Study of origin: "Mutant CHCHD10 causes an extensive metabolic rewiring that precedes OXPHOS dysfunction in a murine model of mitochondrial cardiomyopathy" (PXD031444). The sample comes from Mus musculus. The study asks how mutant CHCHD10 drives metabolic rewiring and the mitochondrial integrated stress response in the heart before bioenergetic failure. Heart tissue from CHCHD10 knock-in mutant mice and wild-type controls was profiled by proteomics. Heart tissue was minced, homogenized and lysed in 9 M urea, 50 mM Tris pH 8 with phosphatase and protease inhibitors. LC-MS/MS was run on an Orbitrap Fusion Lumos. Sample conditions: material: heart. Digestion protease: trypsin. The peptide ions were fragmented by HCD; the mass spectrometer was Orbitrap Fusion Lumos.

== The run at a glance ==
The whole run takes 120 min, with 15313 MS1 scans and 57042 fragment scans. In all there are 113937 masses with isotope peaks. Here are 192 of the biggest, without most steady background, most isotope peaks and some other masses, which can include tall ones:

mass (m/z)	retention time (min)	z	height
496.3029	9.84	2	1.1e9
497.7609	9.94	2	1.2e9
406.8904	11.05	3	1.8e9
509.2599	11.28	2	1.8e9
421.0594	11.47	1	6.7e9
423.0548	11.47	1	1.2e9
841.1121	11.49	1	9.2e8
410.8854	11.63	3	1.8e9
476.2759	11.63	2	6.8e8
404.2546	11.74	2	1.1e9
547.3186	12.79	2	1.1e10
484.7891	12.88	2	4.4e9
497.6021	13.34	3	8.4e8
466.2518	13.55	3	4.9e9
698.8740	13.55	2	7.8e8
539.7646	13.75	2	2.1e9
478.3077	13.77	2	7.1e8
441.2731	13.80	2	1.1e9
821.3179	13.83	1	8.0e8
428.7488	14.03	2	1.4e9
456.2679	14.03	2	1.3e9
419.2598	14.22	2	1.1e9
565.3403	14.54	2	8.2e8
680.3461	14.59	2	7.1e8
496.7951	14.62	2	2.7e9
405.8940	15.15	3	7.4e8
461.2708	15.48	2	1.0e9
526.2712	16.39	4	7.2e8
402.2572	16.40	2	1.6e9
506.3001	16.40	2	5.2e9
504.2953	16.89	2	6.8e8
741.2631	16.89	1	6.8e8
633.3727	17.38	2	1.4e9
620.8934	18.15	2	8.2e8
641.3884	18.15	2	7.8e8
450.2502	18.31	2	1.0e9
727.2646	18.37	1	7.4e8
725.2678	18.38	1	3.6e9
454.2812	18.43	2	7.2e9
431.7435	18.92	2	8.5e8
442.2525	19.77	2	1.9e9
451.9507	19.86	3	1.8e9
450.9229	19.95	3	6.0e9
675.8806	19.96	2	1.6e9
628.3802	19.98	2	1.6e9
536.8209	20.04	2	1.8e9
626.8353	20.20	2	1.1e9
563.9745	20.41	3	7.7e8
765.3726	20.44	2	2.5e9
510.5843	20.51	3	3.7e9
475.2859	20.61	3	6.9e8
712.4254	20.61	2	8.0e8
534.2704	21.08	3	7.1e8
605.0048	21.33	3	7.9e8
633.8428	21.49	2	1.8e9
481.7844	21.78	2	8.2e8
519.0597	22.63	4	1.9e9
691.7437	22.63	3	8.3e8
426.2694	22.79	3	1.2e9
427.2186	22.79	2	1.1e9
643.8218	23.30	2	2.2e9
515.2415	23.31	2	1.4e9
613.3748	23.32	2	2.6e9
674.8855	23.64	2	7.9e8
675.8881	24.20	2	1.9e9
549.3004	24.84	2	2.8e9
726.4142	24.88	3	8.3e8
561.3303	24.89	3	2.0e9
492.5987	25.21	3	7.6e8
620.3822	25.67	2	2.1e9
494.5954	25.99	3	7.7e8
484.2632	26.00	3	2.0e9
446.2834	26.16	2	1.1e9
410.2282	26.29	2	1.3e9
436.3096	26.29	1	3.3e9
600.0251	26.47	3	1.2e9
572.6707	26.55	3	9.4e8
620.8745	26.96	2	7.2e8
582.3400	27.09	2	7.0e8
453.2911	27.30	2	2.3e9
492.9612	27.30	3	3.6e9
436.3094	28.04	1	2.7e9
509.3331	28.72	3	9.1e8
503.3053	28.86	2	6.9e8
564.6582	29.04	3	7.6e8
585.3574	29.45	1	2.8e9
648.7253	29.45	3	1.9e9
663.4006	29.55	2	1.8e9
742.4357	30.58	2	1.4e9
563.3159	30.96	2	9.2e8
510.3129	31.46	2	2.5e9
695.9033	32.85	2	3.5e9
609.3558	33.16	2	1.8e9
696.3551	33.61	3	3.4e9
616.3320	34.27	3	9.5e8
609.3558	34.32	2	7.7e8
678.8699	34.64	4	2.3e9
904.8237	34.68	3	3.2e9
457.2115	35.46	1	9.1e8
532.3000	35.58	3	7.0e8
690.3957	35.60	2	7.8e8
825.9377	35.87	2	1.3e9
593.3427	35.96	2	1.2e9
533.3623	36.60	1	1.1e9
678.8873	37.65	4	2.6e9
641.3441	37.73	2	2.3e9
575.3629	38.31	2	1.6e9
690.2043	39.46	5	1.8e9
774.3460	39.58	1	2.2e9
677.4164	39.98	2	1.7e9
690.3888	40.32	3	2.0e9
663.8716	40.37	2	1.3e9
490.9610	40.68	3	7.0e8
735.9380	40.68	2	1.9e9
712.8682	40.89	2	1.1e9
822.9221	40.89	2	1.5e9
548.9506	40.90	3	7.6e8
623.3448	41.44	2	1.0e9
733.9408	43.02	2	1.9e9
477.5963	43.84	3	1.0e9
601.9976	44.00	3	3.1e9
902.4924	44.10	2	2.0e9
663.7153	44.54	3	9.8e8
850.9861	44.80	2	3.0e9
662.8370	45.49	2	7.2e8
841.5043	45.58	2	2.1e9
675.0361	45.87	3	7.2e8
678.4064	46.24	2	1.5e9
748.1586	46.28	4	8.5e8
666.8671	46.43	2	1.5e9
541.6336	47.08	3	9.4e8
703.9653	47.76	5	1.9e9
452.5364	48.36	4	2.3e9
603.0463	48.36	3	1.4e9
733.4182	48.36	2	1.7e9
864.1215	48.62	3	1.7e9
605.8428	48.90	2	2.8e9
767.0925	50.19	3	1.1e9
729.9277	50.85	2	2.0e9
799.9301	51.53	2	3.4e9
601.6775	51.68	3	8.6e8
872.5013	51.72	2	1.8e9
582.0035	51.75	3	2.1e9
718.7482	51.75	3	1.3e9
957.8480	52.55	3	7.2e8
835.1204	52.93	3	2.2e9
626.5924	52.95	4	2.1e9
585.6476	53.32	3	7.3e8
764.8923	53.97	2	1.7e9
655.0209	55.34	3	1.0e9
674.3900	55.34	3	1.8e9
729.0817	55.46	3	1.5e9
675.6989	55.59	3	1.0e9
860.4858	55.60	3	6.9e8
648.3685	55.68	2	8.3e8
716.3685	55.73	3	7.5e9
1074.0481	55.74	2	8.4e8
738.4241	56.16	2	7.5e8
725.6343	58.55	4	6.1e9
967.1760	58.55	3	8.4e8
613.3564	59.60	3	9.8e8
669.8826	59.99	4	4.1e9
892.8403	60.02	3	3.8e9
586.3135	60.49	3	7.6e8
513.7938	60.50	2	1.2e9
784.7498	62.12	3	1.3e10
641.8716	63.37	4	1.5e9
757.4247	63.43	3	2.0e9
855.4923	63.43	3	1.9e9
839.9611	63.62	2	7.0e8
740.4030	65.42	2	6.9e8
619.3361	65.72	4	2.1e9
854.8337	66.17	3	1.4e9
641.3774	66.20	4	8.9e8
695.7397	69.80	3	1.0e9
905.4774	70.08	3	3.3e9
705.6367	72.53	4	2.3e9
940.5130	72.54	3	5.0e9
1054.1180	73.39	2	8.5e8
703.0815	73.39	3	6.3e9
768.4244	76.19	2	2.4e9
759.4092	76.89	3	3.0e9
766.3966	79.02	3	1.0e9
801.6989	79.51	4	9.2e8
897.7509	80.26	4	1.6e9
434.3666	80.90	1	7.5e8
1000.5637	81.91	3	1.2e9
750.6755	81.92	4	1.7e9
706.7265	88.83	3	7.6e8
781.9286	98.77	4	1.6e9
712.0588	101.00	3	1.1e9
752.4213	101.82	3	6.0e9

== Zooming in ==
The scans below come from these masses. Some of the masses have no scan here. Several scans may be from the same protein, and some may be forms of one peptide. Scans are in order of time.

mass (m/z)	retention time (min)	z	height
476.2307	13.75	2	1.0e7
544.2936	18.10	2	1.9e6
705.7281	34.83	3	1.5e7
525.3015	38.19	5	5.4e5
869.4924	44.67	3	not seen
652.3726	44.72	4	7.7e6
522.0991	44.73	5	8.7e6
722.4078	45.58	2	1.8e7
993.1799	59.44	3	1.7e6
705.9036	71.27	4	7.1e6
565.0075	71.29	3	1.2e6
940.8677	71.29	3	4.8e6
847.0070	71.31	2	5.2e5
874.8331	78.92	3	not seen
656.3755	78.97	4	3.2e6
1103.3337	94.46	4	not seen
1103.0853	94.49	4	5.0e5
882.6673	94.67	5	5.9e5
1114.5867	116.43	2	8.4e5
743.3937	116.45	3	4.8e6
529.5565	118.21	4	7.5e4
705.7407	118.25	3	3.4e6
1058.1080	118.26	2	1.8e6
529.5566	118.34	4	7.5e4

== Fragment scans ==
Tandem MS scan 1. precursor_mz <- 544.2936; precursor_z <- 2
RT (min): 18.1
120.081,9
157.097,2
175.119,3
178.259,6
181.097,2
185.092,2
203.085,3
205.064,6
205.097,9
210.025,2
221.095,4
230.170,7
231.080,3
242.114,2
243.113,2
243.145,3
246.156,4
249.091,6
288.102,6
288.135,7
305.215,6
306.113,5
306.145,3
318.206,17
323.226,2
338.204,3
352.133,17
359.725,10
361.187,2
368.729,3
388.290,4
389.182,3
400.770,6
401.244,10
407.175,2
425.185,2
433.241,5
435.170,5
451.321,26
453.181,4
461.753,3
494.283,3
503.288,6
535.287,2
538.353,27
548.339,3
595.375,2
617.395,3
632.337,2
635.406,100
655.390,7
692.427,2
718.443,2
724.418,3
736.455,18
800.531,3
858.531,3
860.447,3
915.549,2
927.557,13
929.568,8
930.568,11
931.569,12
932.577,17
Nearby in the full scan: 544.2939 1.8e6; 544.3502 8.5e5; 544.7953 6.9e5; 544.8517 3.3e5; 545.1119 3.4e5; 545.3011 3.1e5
Putative peptide: FGM(ox)TPSK(tmtpro) (firm)
Peak annotations:
- y1+, 451.321
- y2+, 538.353
- y3+, 635.406
- y4+, 736.455
- y4++, 368.729
- b2+, 205.097
- b3+, 352.133
- b4+, 453.181
- y3-H2O+, 617.395
- y4-H2O+, 718.443
- y4-H2O++, 359.725
- y5-H2O++, 433.241
- y6-H2O++, 461.753
- b3-CH4SO+, 288.135
- b4-CH4SO+, 389.182
- b4-H2O+, 435.170
- a4+, 425.185
- precursor-H2O++, 535.287
- internal-PS-CO, 157.097
- internal-PS, 185.092
- internal-GM(ox), 205.064
- internal-M(ox)T-CO, 221.095
- internal-M(ox)T-H2O, 231.080
- internal-M(ox)T, 249.091
- internal-GM(ox)T-H2O, 288.102
- internal-GM(ox)T, 306.113
- imm F, 120.081
- cleaved tag, 305.215

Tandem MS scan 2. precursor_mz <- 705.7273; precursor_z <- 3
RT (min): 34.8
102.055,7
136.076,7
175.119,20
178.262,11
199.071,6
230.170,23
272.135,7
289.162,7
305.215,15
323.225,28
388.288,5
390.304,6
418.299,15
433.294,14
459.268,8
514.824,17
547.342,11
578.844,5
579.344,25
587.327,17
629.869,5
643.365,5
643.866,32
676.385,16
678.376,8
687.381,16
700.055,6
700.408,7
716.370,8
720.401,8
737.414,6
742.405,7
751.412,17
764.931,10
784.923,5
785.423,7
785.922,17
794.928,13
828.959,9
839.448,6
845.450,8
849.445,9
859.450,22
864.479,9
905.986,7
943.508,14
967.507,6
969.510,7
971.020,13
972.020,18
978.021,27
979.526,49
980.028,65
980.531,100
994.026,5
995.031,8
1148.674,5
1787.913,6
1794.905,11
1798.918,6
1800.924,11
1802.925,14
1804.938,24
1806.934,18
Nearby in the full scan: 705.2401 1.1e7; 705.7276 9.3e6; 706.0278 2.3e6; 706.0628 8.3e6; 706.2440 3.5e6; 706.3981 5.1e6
Putative peptide: (tmtpro)-LEEYQK(tmtpro)EQAVNR (firm)
Peak annotations:
- y1+, 175.119
- y2+, 289.162
- y4+, 459.268
- y5+, 587.327
- y6+, 716.370
- y7+, 1148.674
- y9++, 720.401
- y10++, 784.923
- y11++, 849.445
- b1+, 418.299
- b2+, 547.342
- b3+, 676.385
- b4+, 839.448
- b5+, 967.507
- b6++, 700.408
- b7++, 764.931
- b8++, 828.959
- b9++, 864.479
- y2-NH3+, 272.135
- y8-H2O++, 629.869
- a1+, 390.304
- precursor-NH3+++, 700.055
- imm E, 102.055
- imm Y, 136.076
- cleaved tag, 305.215
- y10++ 13C, 785.423

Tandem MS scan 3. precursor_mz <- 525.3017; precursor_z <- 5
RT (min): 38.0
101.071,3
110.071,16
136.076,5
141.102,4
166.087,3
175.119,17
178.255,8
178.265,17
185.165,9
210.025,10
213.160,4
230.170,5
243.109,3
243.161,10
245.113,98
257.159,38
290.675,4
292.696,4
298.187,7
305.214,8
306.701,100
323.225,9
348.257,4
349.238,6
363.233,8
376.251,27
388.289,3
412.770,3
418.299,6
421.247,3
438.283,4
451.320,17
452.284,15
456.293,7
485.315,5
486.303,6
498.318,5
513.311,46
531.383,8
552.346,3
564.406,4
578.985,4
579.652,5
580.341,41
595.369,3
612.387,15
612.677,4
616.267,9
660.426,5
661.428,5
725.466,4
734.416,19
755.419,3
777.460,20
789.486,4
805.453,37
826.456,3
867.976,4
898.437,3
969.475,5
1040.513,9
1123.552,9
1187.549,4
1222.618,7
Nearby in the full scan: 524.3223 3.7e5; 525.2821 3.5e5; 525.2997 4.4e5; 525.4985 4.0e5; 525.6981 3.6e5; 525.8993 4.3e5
Putative peptide: (tmtpro)-AHVIVM(ox)AATNRPNSIDPALRR (good)
Peak annotations:
- y1+, 175.119
- y5++, 306.701
- y13++, 755.419
- y15++, 826.456
- b1+, 376.251
- b2+, 513.311
- b2++, 257.159
- b3+, 612.387
- b4+, 725.466
- b4++, 363.233
- b5++, 412.770
- y4-NH3+, 498.318
- y5-NH3+, 595.369
- y5-NH3++, 298.187
- b11-NH3++, 734.416
- a1+, 348.257
- a2+, 485.315
- internal-VI-CO, 185.165
- internal-VI, 213.160
- internal-PALR, 438.283
- imm H, 110.071
- cleaved tag, 305.214

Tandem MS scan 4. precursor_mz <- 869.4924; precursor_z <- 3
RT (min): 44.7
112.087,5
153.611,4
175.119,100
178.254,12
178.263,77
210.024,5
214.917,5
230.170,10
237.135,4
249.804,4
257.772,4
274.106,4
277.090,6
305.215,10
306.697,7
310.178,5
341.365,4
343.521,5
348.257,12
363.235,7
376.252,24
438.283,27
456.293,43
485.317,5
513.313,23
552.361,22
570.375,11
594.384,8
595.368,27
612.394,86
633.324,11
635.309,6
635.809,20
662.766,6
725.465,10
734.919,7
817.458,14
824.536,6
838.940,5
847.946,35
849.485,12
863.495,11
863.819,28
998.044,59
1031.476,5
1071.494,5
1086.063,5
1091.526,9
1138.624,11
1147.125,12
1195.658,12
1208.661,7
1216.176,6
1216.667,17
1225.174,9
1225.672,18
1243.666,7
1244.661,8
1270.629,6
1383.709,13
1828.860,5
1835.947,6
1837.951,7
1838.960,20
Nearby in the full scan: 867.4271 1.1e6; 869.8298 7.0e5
Relative to scan 3, this peptide measures about 16.02 Da lighter. The peaks in common include scan 3's b1+, b2+, b4+, b4++ and y1+.
Putative peptide: (tmtpro)-AHVIVMAATNRPNSIDPALRR (good)
Peak annotations:
- y1+, 175.119
- y5+, 612.394
- y10+, 1138.624
- b1+, 376.252
- b2+, 513.313
- b3++, 306.697
- b4+, 725.465
- b4++, 363.235
- b5+, 824.536
- b11++, 734.919
- b16++, 998.044
- b20++, 1216.667
- y5-NH3+, 595.368
- y15-H2O++, 817.458
- a1+, 348.257
- a2+, 485.317
- precursor-H2O+++, 863.495
- precursor-NH3+++, 863.819
- internal-HV, 237.135
- internal-PALR, 438.283
- imm R-NH3, 112.087
- cleaved tag, 305.215

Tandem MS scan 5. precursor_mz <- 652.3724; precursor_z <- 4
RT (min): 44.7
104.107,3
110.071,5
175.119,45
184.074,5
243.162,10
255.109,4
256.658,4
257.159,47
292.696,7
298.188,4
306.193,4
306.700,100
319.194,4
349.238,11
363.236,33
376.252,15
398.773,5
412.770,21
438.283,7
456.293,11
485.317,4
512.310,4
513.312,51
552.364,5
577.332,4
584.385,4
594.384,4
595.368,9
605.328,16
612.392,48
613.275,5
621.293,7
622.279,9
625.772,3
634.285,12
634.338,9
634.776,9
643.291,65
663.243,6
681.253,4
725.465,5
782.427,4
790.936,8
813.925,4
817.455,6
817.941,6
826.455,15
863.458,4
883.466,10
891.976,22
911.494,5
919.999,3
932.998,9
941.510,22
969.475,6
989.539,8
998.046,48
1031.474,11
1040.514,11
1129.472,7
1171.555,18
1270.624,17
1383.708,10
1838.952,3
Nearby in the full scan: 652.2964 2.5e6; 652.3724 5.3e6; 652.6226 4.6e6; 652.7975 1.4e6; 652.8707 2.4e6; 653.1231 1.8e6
The same neutral mass as scan 4, at another charge and at about the same time. Shared peaks include that scan's b1+, b2+, b4+, b4++, b16++, y1+ and y5+.
Putative peptide: (tmtpro)-AHVIVMAATNRPNSIDPALRR (good)
Peak annotations:
- y1+, 175.119
- y5+, 612.392
- y5++, 306.700
- y14++, 790.936
- y15++, 826.455
- y16++, 891.976
- y17++, 941.510
- b1+, 376.252
- b2+, 513.312
- b2++, 257.159
- b4+, 725.465
- b4++, 363.236
- b5++, 412.770
- b16++, 998.046
- y5-NH3+, 595.368
- y5-NH3++, 298.188
- y14-NH3++, 782.427
- y15-H2O++, 817.455
- y15-NH3++, 817.941
- y16-NH3++, 883.466
- y17-NH3++, 932.998
- b16-NH3++, 989.539
- a2+, 485.317
- a3+, 584.385
- internal-PALR, 438.283
- imm H, 110.071

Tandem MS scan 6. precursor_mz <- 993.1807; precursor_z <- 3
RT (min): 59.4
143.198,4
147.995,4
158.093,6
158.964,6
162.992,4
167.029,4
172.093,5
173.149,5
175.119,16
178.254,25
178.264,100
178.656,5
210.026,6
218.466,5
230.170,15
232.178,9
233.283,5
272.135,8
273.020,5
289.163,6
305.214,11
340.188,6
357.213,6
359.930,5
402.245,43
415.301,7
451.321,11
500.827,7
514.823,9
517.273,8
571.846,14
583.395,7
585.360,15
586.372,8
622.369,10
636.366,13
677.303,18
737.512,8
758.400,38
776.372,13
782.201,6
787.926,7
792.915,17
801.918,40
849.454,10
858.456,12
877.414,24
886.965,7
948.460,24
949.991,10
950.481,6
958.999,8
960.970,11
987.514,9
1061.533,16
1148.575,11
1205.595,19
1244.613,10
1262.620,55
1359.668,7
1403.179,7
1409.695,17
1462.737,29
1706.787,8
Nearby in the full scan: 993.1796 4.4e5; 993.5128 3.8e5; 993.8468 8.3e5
Putative peptide: (tmtpro)-K(tmtpro)YQNEEDSLGGSLATVC(cam)DINR (firm)
Peak annotations:
- y1+, 175.119
- y2+, 289.163
- y3+, 402.245
- y4+, 517.273
- y5+, 677.303
- y6+, 776.372
- y7+, 877.414
- y8+, 948.460
- y9+, 1061.533
- y10+, 1148.575
- y11+, 1205.595
- y12+, 1262.620
- y14+, 1462.737
- y16+, 1706.787
- b1+, 737.512
- b3++, 514.823
- b4++, 571.846
- b5++, 636.366
- b7++, 758.400
- b8++, 801.918
- b9++, 858.456
- b10++, 886.965
- b12++, 958.999
- y1-NH3+, 158.093
- y2-NH3+, 272.135
- y12-H2O+, 1244.613
- b8-H2O++, 792.915
- b9-H2O++, 849.454
- b12-H2O++, 949.991
- b12-NH3++, 950.481
- precursor-NH3+++, 987.514
- cleaved tag, 305.214

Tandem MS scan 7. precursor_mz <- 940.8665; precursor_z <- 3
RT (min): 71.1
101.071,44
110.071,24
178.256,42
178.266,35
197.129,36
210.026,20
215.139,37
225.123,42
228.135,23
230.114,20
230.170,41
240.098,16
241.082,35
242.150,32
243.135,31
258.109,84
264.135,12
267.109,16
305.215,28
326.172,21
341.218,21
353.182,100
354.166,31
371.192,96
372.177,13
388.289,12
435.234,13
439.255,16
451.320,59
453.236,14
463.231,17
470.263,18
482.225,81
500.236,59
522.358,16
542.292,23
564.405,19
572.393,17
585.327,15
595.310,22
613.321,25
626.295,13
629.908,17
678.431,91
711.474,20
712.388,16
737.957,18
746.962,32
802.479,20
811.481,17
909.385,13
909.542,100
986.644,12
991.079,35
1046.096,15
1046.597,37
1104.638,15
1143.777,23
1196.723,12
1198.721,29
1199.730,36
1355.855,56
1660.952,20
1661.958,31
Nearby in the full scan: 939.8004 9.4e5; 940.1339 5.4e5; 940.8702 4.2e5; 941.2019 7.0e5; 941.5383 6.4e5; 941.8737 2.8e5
Putative peptide: ELQELVQYPVEHPDK(tmtpro)FLK(tmtpro) (firm)
Peak annotations:
- y1+, 451.320
- y2+, 564.405
- y3+, 711.474
- y4+, 1143.777
- y4++, 572.393
- y5++, 629.908
- y6+, 1355.855
- y6++, 678.431
- y7++, 746.962
- y8++, 811.481
- y10++, 909.542
- y11++, 991.079
- y13++, 1104.638
- b2+, 243.135
- b3+, 371.192
- b4+, 500.236
- b5+, 613.321
- b6+, 712.388
- y7-H2O++, 737.957
- y8-H2O++, 802.479
- y12-H2O++, 1046.096
- y12-NH3++, 1046.597
- b2-H2O+, 225.123
- b3-H2O+, 353.182
- b3-NH3+, 354.166
- b4-H2O+, 482.225
- b5-H2O+, 595.310
- a2+, 215.139
- a5+, 585.327
- internal-PV, 197.129
- internal-VQ, 228.135
- internal-QE-CO, 230.114
- internal-QE-H2O, 240.098
- internal-LQ, 242.150
- internal-QE, 258.109
- internal-EH, 267.109
- internal-PVE, 326.172
- internal-LVQ, 341.218
- internal-PVEH, 463.231
- internal-QELV, 470.263
- imm Q, 101.071
- imm H, 110.071
- cleaved tag, 305.215

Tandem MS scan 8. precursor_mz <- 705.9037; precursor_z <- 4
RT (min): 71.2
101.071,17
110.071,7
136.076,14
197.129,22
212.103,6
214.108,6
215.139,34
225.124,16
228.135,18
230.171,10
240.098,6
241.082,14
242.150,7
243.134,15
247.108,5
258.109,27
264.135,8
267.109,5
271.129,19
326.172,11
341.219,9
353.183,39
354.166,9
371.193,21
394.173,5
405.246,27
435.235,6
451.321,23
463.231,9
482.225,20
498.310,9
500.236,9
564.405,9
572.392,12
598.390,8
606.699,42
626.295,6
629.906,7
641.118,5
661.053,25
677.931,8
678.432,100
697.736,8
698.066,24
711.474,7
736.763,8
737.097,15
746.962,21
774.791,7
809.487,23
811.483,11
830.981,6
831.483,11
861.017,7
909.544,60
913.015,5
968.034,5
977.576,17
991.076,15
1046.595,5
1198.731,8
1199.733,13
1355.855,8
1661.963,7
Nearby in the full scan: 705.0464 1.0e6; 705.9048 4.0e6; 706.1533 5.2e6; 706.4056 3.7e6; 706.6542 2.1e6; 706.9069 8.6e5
Same neutral mass as scan 7, in a different charge state and at about the same time. The peaks in common include that scan's y4++, y5++, y6+, y6++, y7++, y8++, y10++ and y11++.
Putative peptide: ELQELVQYPVEHPDK(tmtpro)FLK(tmtpro) (firm)
Peak annotations:
- y1+, 451.321
- y2+, 564.405
- y3+, 711.474
- y4++, 572.392
- y5++, 629.906
- y6+, 1355.855
- y6++, 678.432
- y7++, 746.962
- y7+++, 498.310
- y8++, 811.483
- y9++, 861.017
- y10++, 909.544
- y10+++, 606.699
- y11++, 991.076
- y11+++, 661.053
- y13+++, 736.763
- b2+, 243.134
- b3+, 371.193
- b4+, 500.236
- y12-NH3++, 1046.595
- b2-H2O+, 225.124
- b3-H2O+, 353.183
- b3-NH3+, 354.166
- b4-H2O+, 482.225
- a2+, 215.139
- internal-PV, 197.129
- internal-VQ, 228.135
- internal-QE-H2O, 240.098
- internal-LQ, 242.150
- internal-QE, 258.109
- internal-EH, 267.109
- internal-PVE, 326.172
- internal-LVQ, 341.219
- internal-PVEH, 463.231
- imm Q, 101.071
- imm H, 110.071
- imm Y, 136.076
- y13+++ 13C, 737.097

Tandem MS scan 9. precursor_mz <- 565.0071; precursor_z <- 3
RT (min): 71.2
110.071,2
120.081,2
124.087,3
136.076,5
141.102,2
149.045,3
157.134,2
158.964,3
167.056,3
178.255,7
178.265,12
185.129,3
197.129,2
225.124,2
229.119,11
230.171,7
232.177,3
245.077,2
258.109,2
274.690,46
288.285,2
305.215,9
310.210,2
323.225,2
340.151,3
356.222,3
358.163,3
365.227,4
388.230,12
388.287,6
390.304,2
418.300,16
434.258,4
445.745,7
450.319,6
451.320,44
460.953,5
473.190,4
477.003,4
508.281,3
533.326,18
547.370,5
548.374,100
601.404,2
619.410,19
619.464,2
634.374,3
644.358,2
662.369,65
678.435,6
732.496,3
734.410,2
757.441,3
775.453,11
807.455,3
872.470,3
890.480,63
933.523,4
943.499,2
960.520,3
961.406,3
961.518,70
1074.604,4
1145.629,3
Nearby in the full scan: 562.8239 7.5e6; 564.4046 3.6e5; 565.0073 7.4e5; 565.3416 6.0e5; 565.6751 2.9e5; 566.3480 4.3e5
Putative peptide: (tmtpro)-IDELDAIAPK(tmtpro) (firm)
Peak annotations:
- y1+, 451.320
- y2+, 548.374
- y2++, 274.690
- y3+, 619.410
- y3++, 310.210
- y4+, 732.496
- b1+, 418.300
- b2+, 533.326
- b3+, 662.369
- b4+, 775.453
- b5+, 890.480
- b6+, 961.518
- b7+, 1074.604
- b8+, 1145.629
- y3-H2O+, 601.404
- b3-H2O+, 644.358
- b4-H2O+, 757.441
- b5-H2O+, 872.470
- b6-H2O+, 943.499
- a1+, 390.304
- a3+, 634.374
- a6+, 933.523
- internal-AI-CO, 157.134
- internal-AI, 185.129
- internal-LD, 229.119
- internal-DE, 245.077
- internal-DEL-H2O, 340.151
- internal-DEL, 358.163
- internal-DELD, 473.190
- cleaved tag, 305.215

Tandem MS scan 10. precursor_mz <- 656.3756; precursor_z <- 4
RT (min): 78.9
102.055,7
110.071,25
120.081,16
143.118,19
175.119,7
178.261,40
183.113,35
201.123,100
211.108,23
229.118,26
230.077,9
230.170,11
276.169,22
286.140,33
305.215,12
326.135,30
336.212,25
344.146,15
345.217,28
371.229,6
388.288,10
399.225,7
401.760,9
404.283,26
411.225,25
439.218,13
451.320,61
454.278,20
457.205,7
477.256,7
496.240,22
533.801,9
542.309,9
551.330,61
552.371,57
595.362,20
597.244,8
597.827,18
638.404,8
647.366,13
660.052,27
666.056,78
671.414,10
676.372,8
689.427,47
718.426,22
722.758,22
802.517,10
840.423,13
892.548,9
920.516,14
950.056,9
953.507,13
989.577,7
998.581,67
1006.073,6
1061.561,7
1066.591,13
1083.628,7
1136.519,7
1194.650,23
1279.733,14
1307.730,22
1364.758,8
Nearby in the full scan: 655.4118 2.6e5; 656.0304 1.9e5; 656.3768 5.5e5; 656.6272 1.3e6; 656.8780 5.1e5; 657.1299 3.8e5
Putative peptide: EVDIGIPDATGRLEILQIHTK(tmtpro) (firm)
Peak annotations:
- y1+, 451.320
- y2+, 552.371
- y3+, 689.427
- y3++, 345.217
- y4+, 802.517
- y4++, 401.760
- y13++, 892.548
- y13+++, 595.362
- y14++, 950.056
- y15++, 998.581
- y15+++, 666.056
- y17++, 1083.628
- y17+++, 722.758
- b2+, 229.118
- b3+, 344.146
- y3-H2O+, 671.414
- y3-H2O++, 336.212
- y15-H2O++, 989.577
- b2-H2O+, 211.108
- b3-H2O+, 326.135
- b4-H2O+, 439.218
- b5-H2O+, 496.240
- a1+, 102.055
- a2+, 201.123
- internal-DIG, 286.140
- internal-DIGI, 399.225
- imm H, 110.071
- cleaved tag, 305.215

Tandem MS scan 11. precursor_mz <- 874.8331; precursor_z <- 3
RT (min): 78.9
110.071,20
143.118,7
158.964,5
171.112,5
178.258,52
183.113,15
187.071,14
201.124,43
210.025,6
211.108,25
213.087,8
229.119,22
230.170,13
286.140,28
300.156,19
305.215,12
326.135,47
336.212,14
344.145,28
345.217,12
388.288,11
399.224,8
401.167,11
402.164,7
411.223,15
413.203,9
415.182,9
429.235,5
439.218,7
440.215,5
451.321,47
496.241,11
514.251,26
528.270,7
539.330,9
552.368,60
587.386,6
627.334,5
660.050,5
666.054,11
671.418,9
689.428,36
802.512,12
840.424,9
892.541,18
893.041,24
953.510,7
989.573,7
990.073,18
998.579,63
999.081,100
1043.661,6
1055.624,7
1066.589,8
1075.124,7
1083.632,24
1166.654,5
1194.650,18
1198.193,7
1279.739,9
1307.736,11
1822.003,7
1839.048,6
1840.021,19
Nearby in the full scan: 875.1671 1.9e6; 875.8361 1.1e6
Same neutral mass as scan 10, at another charge and at about the same time. The peaks in common include that scan's y1+, y2+, y3+, y3++, y4+, y13++, y15++ and y17++.
Putative peptide: EVDIGIPDATGRLEILQIHTK(tmtpro) (firm)
Peak annotations:
- y1+, 451.321
- y2+, 552.368
- y3+, 689.428
- y3++, 345.217
- y4+, 802.512
- y6+, 1043.661
- y13++, 892.541
- y15++, 998.579
- y17++, 1083.632
- b2+, 229.119
- b3+, 344.145
- b5+, 514.251
- b6+, 627.334
- y3-H2O+, 671.418
- y3-H2O++, 336.212
- y15-H2O++, 989.573
- y15-NH3++, 990.073
- y17-NH3++, 1075.124
- b2-H2O+, 211.108
- b3-H2O+, 326.135
- b4-H2O+, 439.218
- b5-H2O+, 496.241
- a2+, 201.124
- internal-IG-CO, 143.118
- internal-IG, 171.112
- internal-DA, 187.071
- internal-PD, 213.087
- internal-DIG, 286.140
- internal-DIGI, 399.224
- imm H, 110.071
- cleaved tag, 305.215
- y13++ 13C, 893.041
- y15++ 13C, 999.081

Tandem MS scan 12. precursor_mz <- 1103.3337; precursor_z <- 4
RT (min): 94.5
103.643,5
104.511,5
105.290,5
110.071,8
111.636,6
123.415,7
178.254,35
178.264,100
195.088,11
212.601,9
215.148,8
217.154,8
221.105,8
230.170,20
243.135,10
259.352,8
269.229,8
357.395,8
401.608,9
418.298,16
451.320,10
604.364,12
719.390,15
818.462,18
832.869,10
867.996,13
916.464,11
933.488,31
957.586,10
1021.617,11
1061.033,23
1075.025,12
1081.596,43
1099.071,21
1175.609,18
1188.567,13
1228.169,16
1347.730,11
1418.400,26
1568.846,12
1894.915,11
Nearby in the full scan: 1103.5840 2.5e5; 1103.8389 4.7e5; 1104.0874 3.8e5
Putative peptide: (tmtpro)-LADDVDLEQVANETHGHVGADLAALC(cam)SEAALQAIRK(tmtpro) with an M+1 precursor (good)
Peak annotations:
- y1+, 451.320
- y13++, 867.996
- y18++, 1081.596
- y21++, 1228.169
- b1+, 418.298
- b3+, 604.364
- b4+, 719.390
- b5+, 818.462
- b6+, 933.488
- b8+, 1175.609
- b17++, 1075.025
- imm H, 110.071

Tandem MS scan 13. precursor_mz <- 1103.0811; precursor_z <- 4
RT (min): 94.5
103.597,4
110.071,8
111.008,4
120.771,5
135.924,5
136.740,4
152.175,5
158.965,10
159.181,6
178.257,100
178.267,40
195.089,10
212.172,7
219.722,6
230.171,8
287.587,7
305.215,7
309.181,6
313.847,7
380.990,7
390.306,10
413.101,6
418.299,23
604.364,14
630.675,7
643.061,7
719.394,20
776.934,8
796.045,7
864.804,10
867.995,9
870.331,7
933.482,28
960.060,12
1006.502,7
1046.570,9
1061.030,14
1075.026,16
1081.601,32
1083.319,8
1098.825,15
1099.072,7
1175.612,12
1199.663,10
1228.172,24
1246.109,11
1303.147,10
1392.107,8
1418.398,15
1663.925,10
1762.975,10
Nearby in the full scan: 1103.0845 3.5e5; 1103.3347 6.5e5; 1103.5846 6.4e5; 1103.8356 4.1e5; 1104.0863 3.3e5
Putative peptide: (tmtpro)-LADDVDLEQVANETHGHVGADLAALC(cam)SEAALQAIRK(tmtpro) (good)
Peak annotations:
- y13++, 867.995
- y15++, 960.060
- y18++, 1081.601
- y20++, 1199.663
- y21++, 1228.172
- y22+++, 864.804
- b1+, 418.299
- b3+, 604.364
- b4+, 719.394
- b6+, 933.482
- b7+, 1046.570
- b8+, 1175.612
- b16++, 1006.502
- b17++, 1075.026
- b21++, 1246.109
- a1+, 390.306
- precursor-NH3++++, 1098.825
- internal-HG, 195.089
- imm H, 110.071
- cleaved tag, 305.215
- precursor-NH3++++ 13C, 1099.072

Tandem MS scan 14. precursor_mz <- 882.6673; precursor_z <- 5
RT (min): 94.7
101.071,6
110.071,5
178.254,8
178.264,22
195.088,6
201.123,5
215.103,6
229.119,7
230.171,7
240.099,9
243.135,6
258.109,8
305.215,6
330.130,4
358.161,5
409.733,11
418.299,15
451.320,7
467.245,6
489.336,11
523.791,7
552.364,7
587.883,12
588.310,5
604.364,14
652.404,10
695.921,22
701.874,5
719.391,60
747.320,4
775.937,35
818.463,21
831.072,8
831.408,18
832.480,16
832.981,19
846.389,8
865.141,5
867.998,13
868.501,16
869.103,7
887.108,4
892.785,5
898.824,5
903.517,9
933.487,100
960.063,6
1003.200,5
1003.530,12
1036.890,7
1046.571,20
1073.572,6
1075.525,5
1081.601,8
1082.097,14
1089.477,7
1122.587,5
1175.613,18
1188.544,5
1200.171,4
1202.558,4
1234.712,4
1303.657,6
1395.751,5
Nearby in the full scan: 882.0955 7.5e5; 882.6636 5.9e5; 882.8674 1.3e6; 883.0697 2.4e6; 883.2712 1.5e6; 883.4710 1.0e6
Same neutral mass as scan 13, in a different charge state and at about the same time. Recurring here: scan 13's b3+, b4+, b6+, b7+, b8+, y13++, y15++ and y18++.
Putative peptide: (tmtpro)-LADDVDLEQVANETHGHVGADLAALC(cam)SEAALQAIRK(tmtpro) (firm)
Peak annotations:
- y1+, 451.320
- y7++, 552.364
- y8++, 587.883
- y9++, 652.404
- y10++, 695.921
- y11++, 775.937
- y12++, 832.480
- y13++, 867.998
- y14++, 903.517
- y15++, 960.063
- y18++, 1081.601
- y26+++, 1003.200
- b1+, 418.299
- b2+, 489.336
- b3+, 604.364
- b4+, 719.391
- b5+, 818.463
- b6+, 933.487
- b7+, 1046.571
- b8+, 1175.613
- b21+++, 831.072
- internal-HG, 195.088
- internal-DL-CO, 201.123
- internal-DV, 215.103
- internal-DL, 229.119
- internal-EQ-H2O, 240.099
- internal-LE, 243.135
- internal-EQ, 258.109
- internal-DDV, 330.130
- internal-DLE, 358.161
- imm Q, 101.071
- imm H, 110.071
- cleaved tag, 305.215
- b21+++ 13C, 831.408
- y12++ 13C, 832.981
- y13++ 13C, 868.501
- y26+++ 13C, 1003.530
- y18++ 13C, 1082.097

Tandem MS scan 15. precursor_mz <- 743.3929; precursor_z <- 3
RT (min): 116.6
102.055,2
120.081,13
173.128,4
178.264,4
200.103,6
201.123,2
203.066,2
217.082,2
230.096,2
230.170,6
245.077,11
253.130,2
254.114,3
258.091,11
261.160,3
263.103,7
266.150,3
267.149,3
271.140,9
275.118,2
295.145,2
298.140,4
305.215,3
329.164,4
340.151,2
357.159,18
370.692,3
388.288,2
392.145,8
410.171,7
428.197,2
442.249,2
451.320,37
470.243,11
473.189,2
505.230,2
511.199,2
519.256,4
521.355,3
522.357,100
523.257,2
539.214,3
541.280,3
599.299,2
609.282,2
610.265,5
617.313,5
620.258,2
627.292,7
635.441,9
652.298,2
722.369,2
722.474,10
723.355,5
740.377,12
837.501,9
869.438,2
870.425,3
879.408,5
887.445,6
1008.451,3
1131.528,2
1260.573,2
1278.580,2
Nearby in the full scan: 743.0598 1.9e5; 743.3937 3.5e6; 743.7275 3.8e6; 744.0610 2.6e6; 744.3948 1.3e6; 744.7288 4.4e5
Putative peptide: QAAPC(cam)VLFFDELDSIAK(tmtpro) (firm)
Peak annotations:
- y1+, 451.320
- y2+, 522.357
- y3+, 635.441
- y4+, 722.474
- y5+, 837.501
- b2+, 200.103
- b3+, 271.140
- b6+, 627.292
- b7+, 740.377
- b8+, 887.445
- b11+, 1278.580
- b3-H2O+, 253.130
- b3-NH3+, 254.114
- b5-NH3+, 511.199
- b6-H2O+, 609.282
- b6-NH3+, 610.265
- b7-H2O+, 722.369
- b7-NH3+, 723.355
- b8-H2O+, 869.438
- b8-NH3+, 870.425
- b10-H2O+, 1131.528
- b11-H2O+, 1260.573
- a6+, 599.299
- internal-SI-CO, 173.128
- internal-SI, 201.123
- internal-DS, 203.066
- internal-DE-CO, 217.082
- internal-PC(cam)-CO, 230.096
- internal-DE, 245.077
- internal-PC(cam), 258.091
- internal-LF, 261.160
- internal-FD, 263.103
- internal-FF-CO, 267.149
- internal-FF, 295.145
- internal-PC(cam)V, 357.159
- internal-FDE, 392.145
- internal-FFD, 410.171
- internal-APC(cam)V, 428.197
- internal-PC(cam)VL, 470.243
- internal-DELD, 473.189
- internal-FDEL, 505.230
- internal-LFFD, 523.257
- internal-FFDE, 539.214
- internal-PC(cam)VLF, 617.313
- imm E, 102.055
- imm F, 120.081
- cleaved tag, 305.215

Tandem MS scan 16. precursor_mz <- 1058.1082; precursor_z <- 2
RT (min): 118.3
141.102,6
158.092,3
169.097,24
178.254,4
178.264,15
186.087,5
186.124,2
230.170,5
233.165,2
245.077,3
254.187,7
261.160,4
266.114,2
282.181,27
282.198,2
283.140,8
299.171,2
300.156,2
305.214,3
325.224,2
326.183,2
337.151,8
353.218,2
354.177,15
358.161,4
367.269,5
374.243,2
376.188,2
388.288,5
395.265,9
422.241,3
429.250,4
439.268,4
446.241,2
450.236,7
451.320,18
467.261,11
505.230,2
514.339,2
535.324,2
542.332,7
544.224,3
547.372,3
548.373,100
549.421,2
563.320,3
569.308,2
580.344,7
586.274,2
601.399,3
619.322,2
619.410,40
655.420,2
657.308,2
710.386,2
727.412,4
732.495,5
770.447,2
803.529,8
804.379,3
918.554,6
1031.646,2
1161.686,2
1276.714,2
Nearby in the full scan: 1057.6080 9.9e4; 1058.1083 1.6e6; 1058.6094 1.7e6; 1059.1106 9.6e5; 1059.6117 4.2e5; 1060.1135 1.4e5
Compared with scan 9, the neutral mass is about 422.20 Da heavier. The peaks in common include that scan's y1+, y2+, y3+ and y4+.
Putative peptide: NAPAIIFIDELDAIAPK(tmtpro) (firm)
Peak annotations:
- y1+, 451.320
- y2+, 548.373
- y3+, 619.410
- y4+, 732.495
- y5+, 803.529
- y6+, 918.554
- y7+, 1031.646
- b2+, 186.087
- b3+, 283.140
- b4+, 354.177
- b5+, 467.261
- b6+, 580.344
- b7+, 727.412
- y3-H2O+, 601.399
- b3-NH3+, 266.114
- b4-NH3+, 337.151
- b5-NH3+, 450.236
- b6-NH3+, 563.320
- b7-NH3+, 710.386
- a2+, 158.092
- a4+, 326.183
- a5+, 439.268
- internal-AP-CO, 141.102
- internal-AP, 169.097
- internal-IF-CO, 233.165
- internal-DE, 245.077
- internal-IF, 261.160
- internal-PAI, 282.181
- internal-LDA, 300.156
- internal-APAI, 353.218
- internal-IDE, 358.161
- internal-IIF, 374.243
- internal-FID, 376.188
- internal-PAII, 395.265
- internal-FIDE, 505.230
- internal-PAIIF, 542.332
- internal-PAIIFI, 655.420
- cleaved tag, 305.214

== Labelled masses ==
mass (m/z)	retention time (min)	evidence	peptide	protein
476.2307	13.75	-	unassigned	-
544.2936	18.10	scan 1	FGM(ox)TPSK(tmtpro)	Vcp
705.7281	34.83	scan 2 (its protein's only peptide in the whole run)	(tmtpro)-LEEYQK(tmtpro)EQAVNR	Smim20 (rests on one peptide)
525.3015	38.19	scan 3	(tmtpro)-AHVIVM(ox)AATNRPNSIDPALRR	Vcp
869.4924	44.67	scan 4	(tmtpro)-AHVIVMAATNRPNSIDPALRR	Vcp
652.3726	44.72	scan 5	(tmtpro)-AHVIVMAATNRPNSIDPALRR	Vcp
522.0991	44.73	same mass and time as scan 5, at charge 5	(tmtpro)-AHVIVMAATNRPNSIDPALRR	Vcp
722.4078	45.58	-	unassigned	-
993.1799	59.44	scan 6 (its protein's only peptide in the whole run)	(tmtpro)-K(tmtpro)YQNEEDSLGGSLATVC(cam)DINR	Coq5 (rests on one peptide)
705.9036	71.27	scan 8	ELQELVQYPVEHPDK(tmtpro)FLK(tmtpro)	Vcp
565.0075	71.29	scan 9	(tmtpro)-IDELDAIAPK(tmtpro)	Vcp
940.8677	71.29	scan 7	ELQELVQYPVEHPDK(tmtpro)FLK(tmtpro)	Vcp
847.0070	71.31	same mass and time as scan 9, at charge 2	(tmtpro)-IDELDAIAPK(tmtpro)	Vcp
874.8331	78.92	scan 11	EVDIGIPDATGRLEILQIHTK(tmtpro)	Vcp
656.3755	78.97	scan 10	EVDIGIPDATGRLEILQIHTK(tmtpro)	Vcp
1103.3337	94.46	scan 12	(tmtpro)-LADDVDLEQVANETHGHVGADLAALC(cam)SEAALQAIRK(tmtpro) with an M+1 precursor	Vcp
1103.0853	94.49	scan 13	(tmtpro)-LADDVDLEQVANETHGHVGADLAALC(cam)SEAALQAIRK(tmtpro)	Vcp
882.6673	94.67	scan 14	(tmtpro)-LADDVDLEQVANETHGHVGADLAALC(cam)SEAALQAIRK(tmtpro)	Vcp
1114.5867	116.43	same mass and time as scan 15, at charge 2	QAAPC(cam)VLFFDELDSIAK(tmtpro)	Vcp
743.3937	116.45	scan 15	QAAPC(cam)VLFFDELDSIAK(tmtpro)	Vcp
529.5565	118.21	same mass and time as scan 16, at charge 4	NAPAIIFIDELDAIAPK(tmtpro)	Vcp
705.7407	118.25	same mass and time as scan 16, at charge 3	NAPAIIFIDELDAIAPK(tmtpro)	Vcp
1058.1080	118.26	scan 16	NAPAIIFIDELDAIAPK(tmtpro)	Vcp
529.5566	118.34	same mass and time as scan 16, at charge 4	NAPAIIFIDELDAIAPK(tmtpro)	Vcp

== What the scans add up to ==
- Scans 1, 3, 4, 5, 7, 8, 9, 10, 11, 12, 13, 14, 15 and 16: 8 peptides of Transitional endoplasmic reticulum ATPase (Vcp, Q01853). These scans cover residues 296-312, 339-359, 366-386, 390-425, 488-512 and 568-584 of its 806 residues.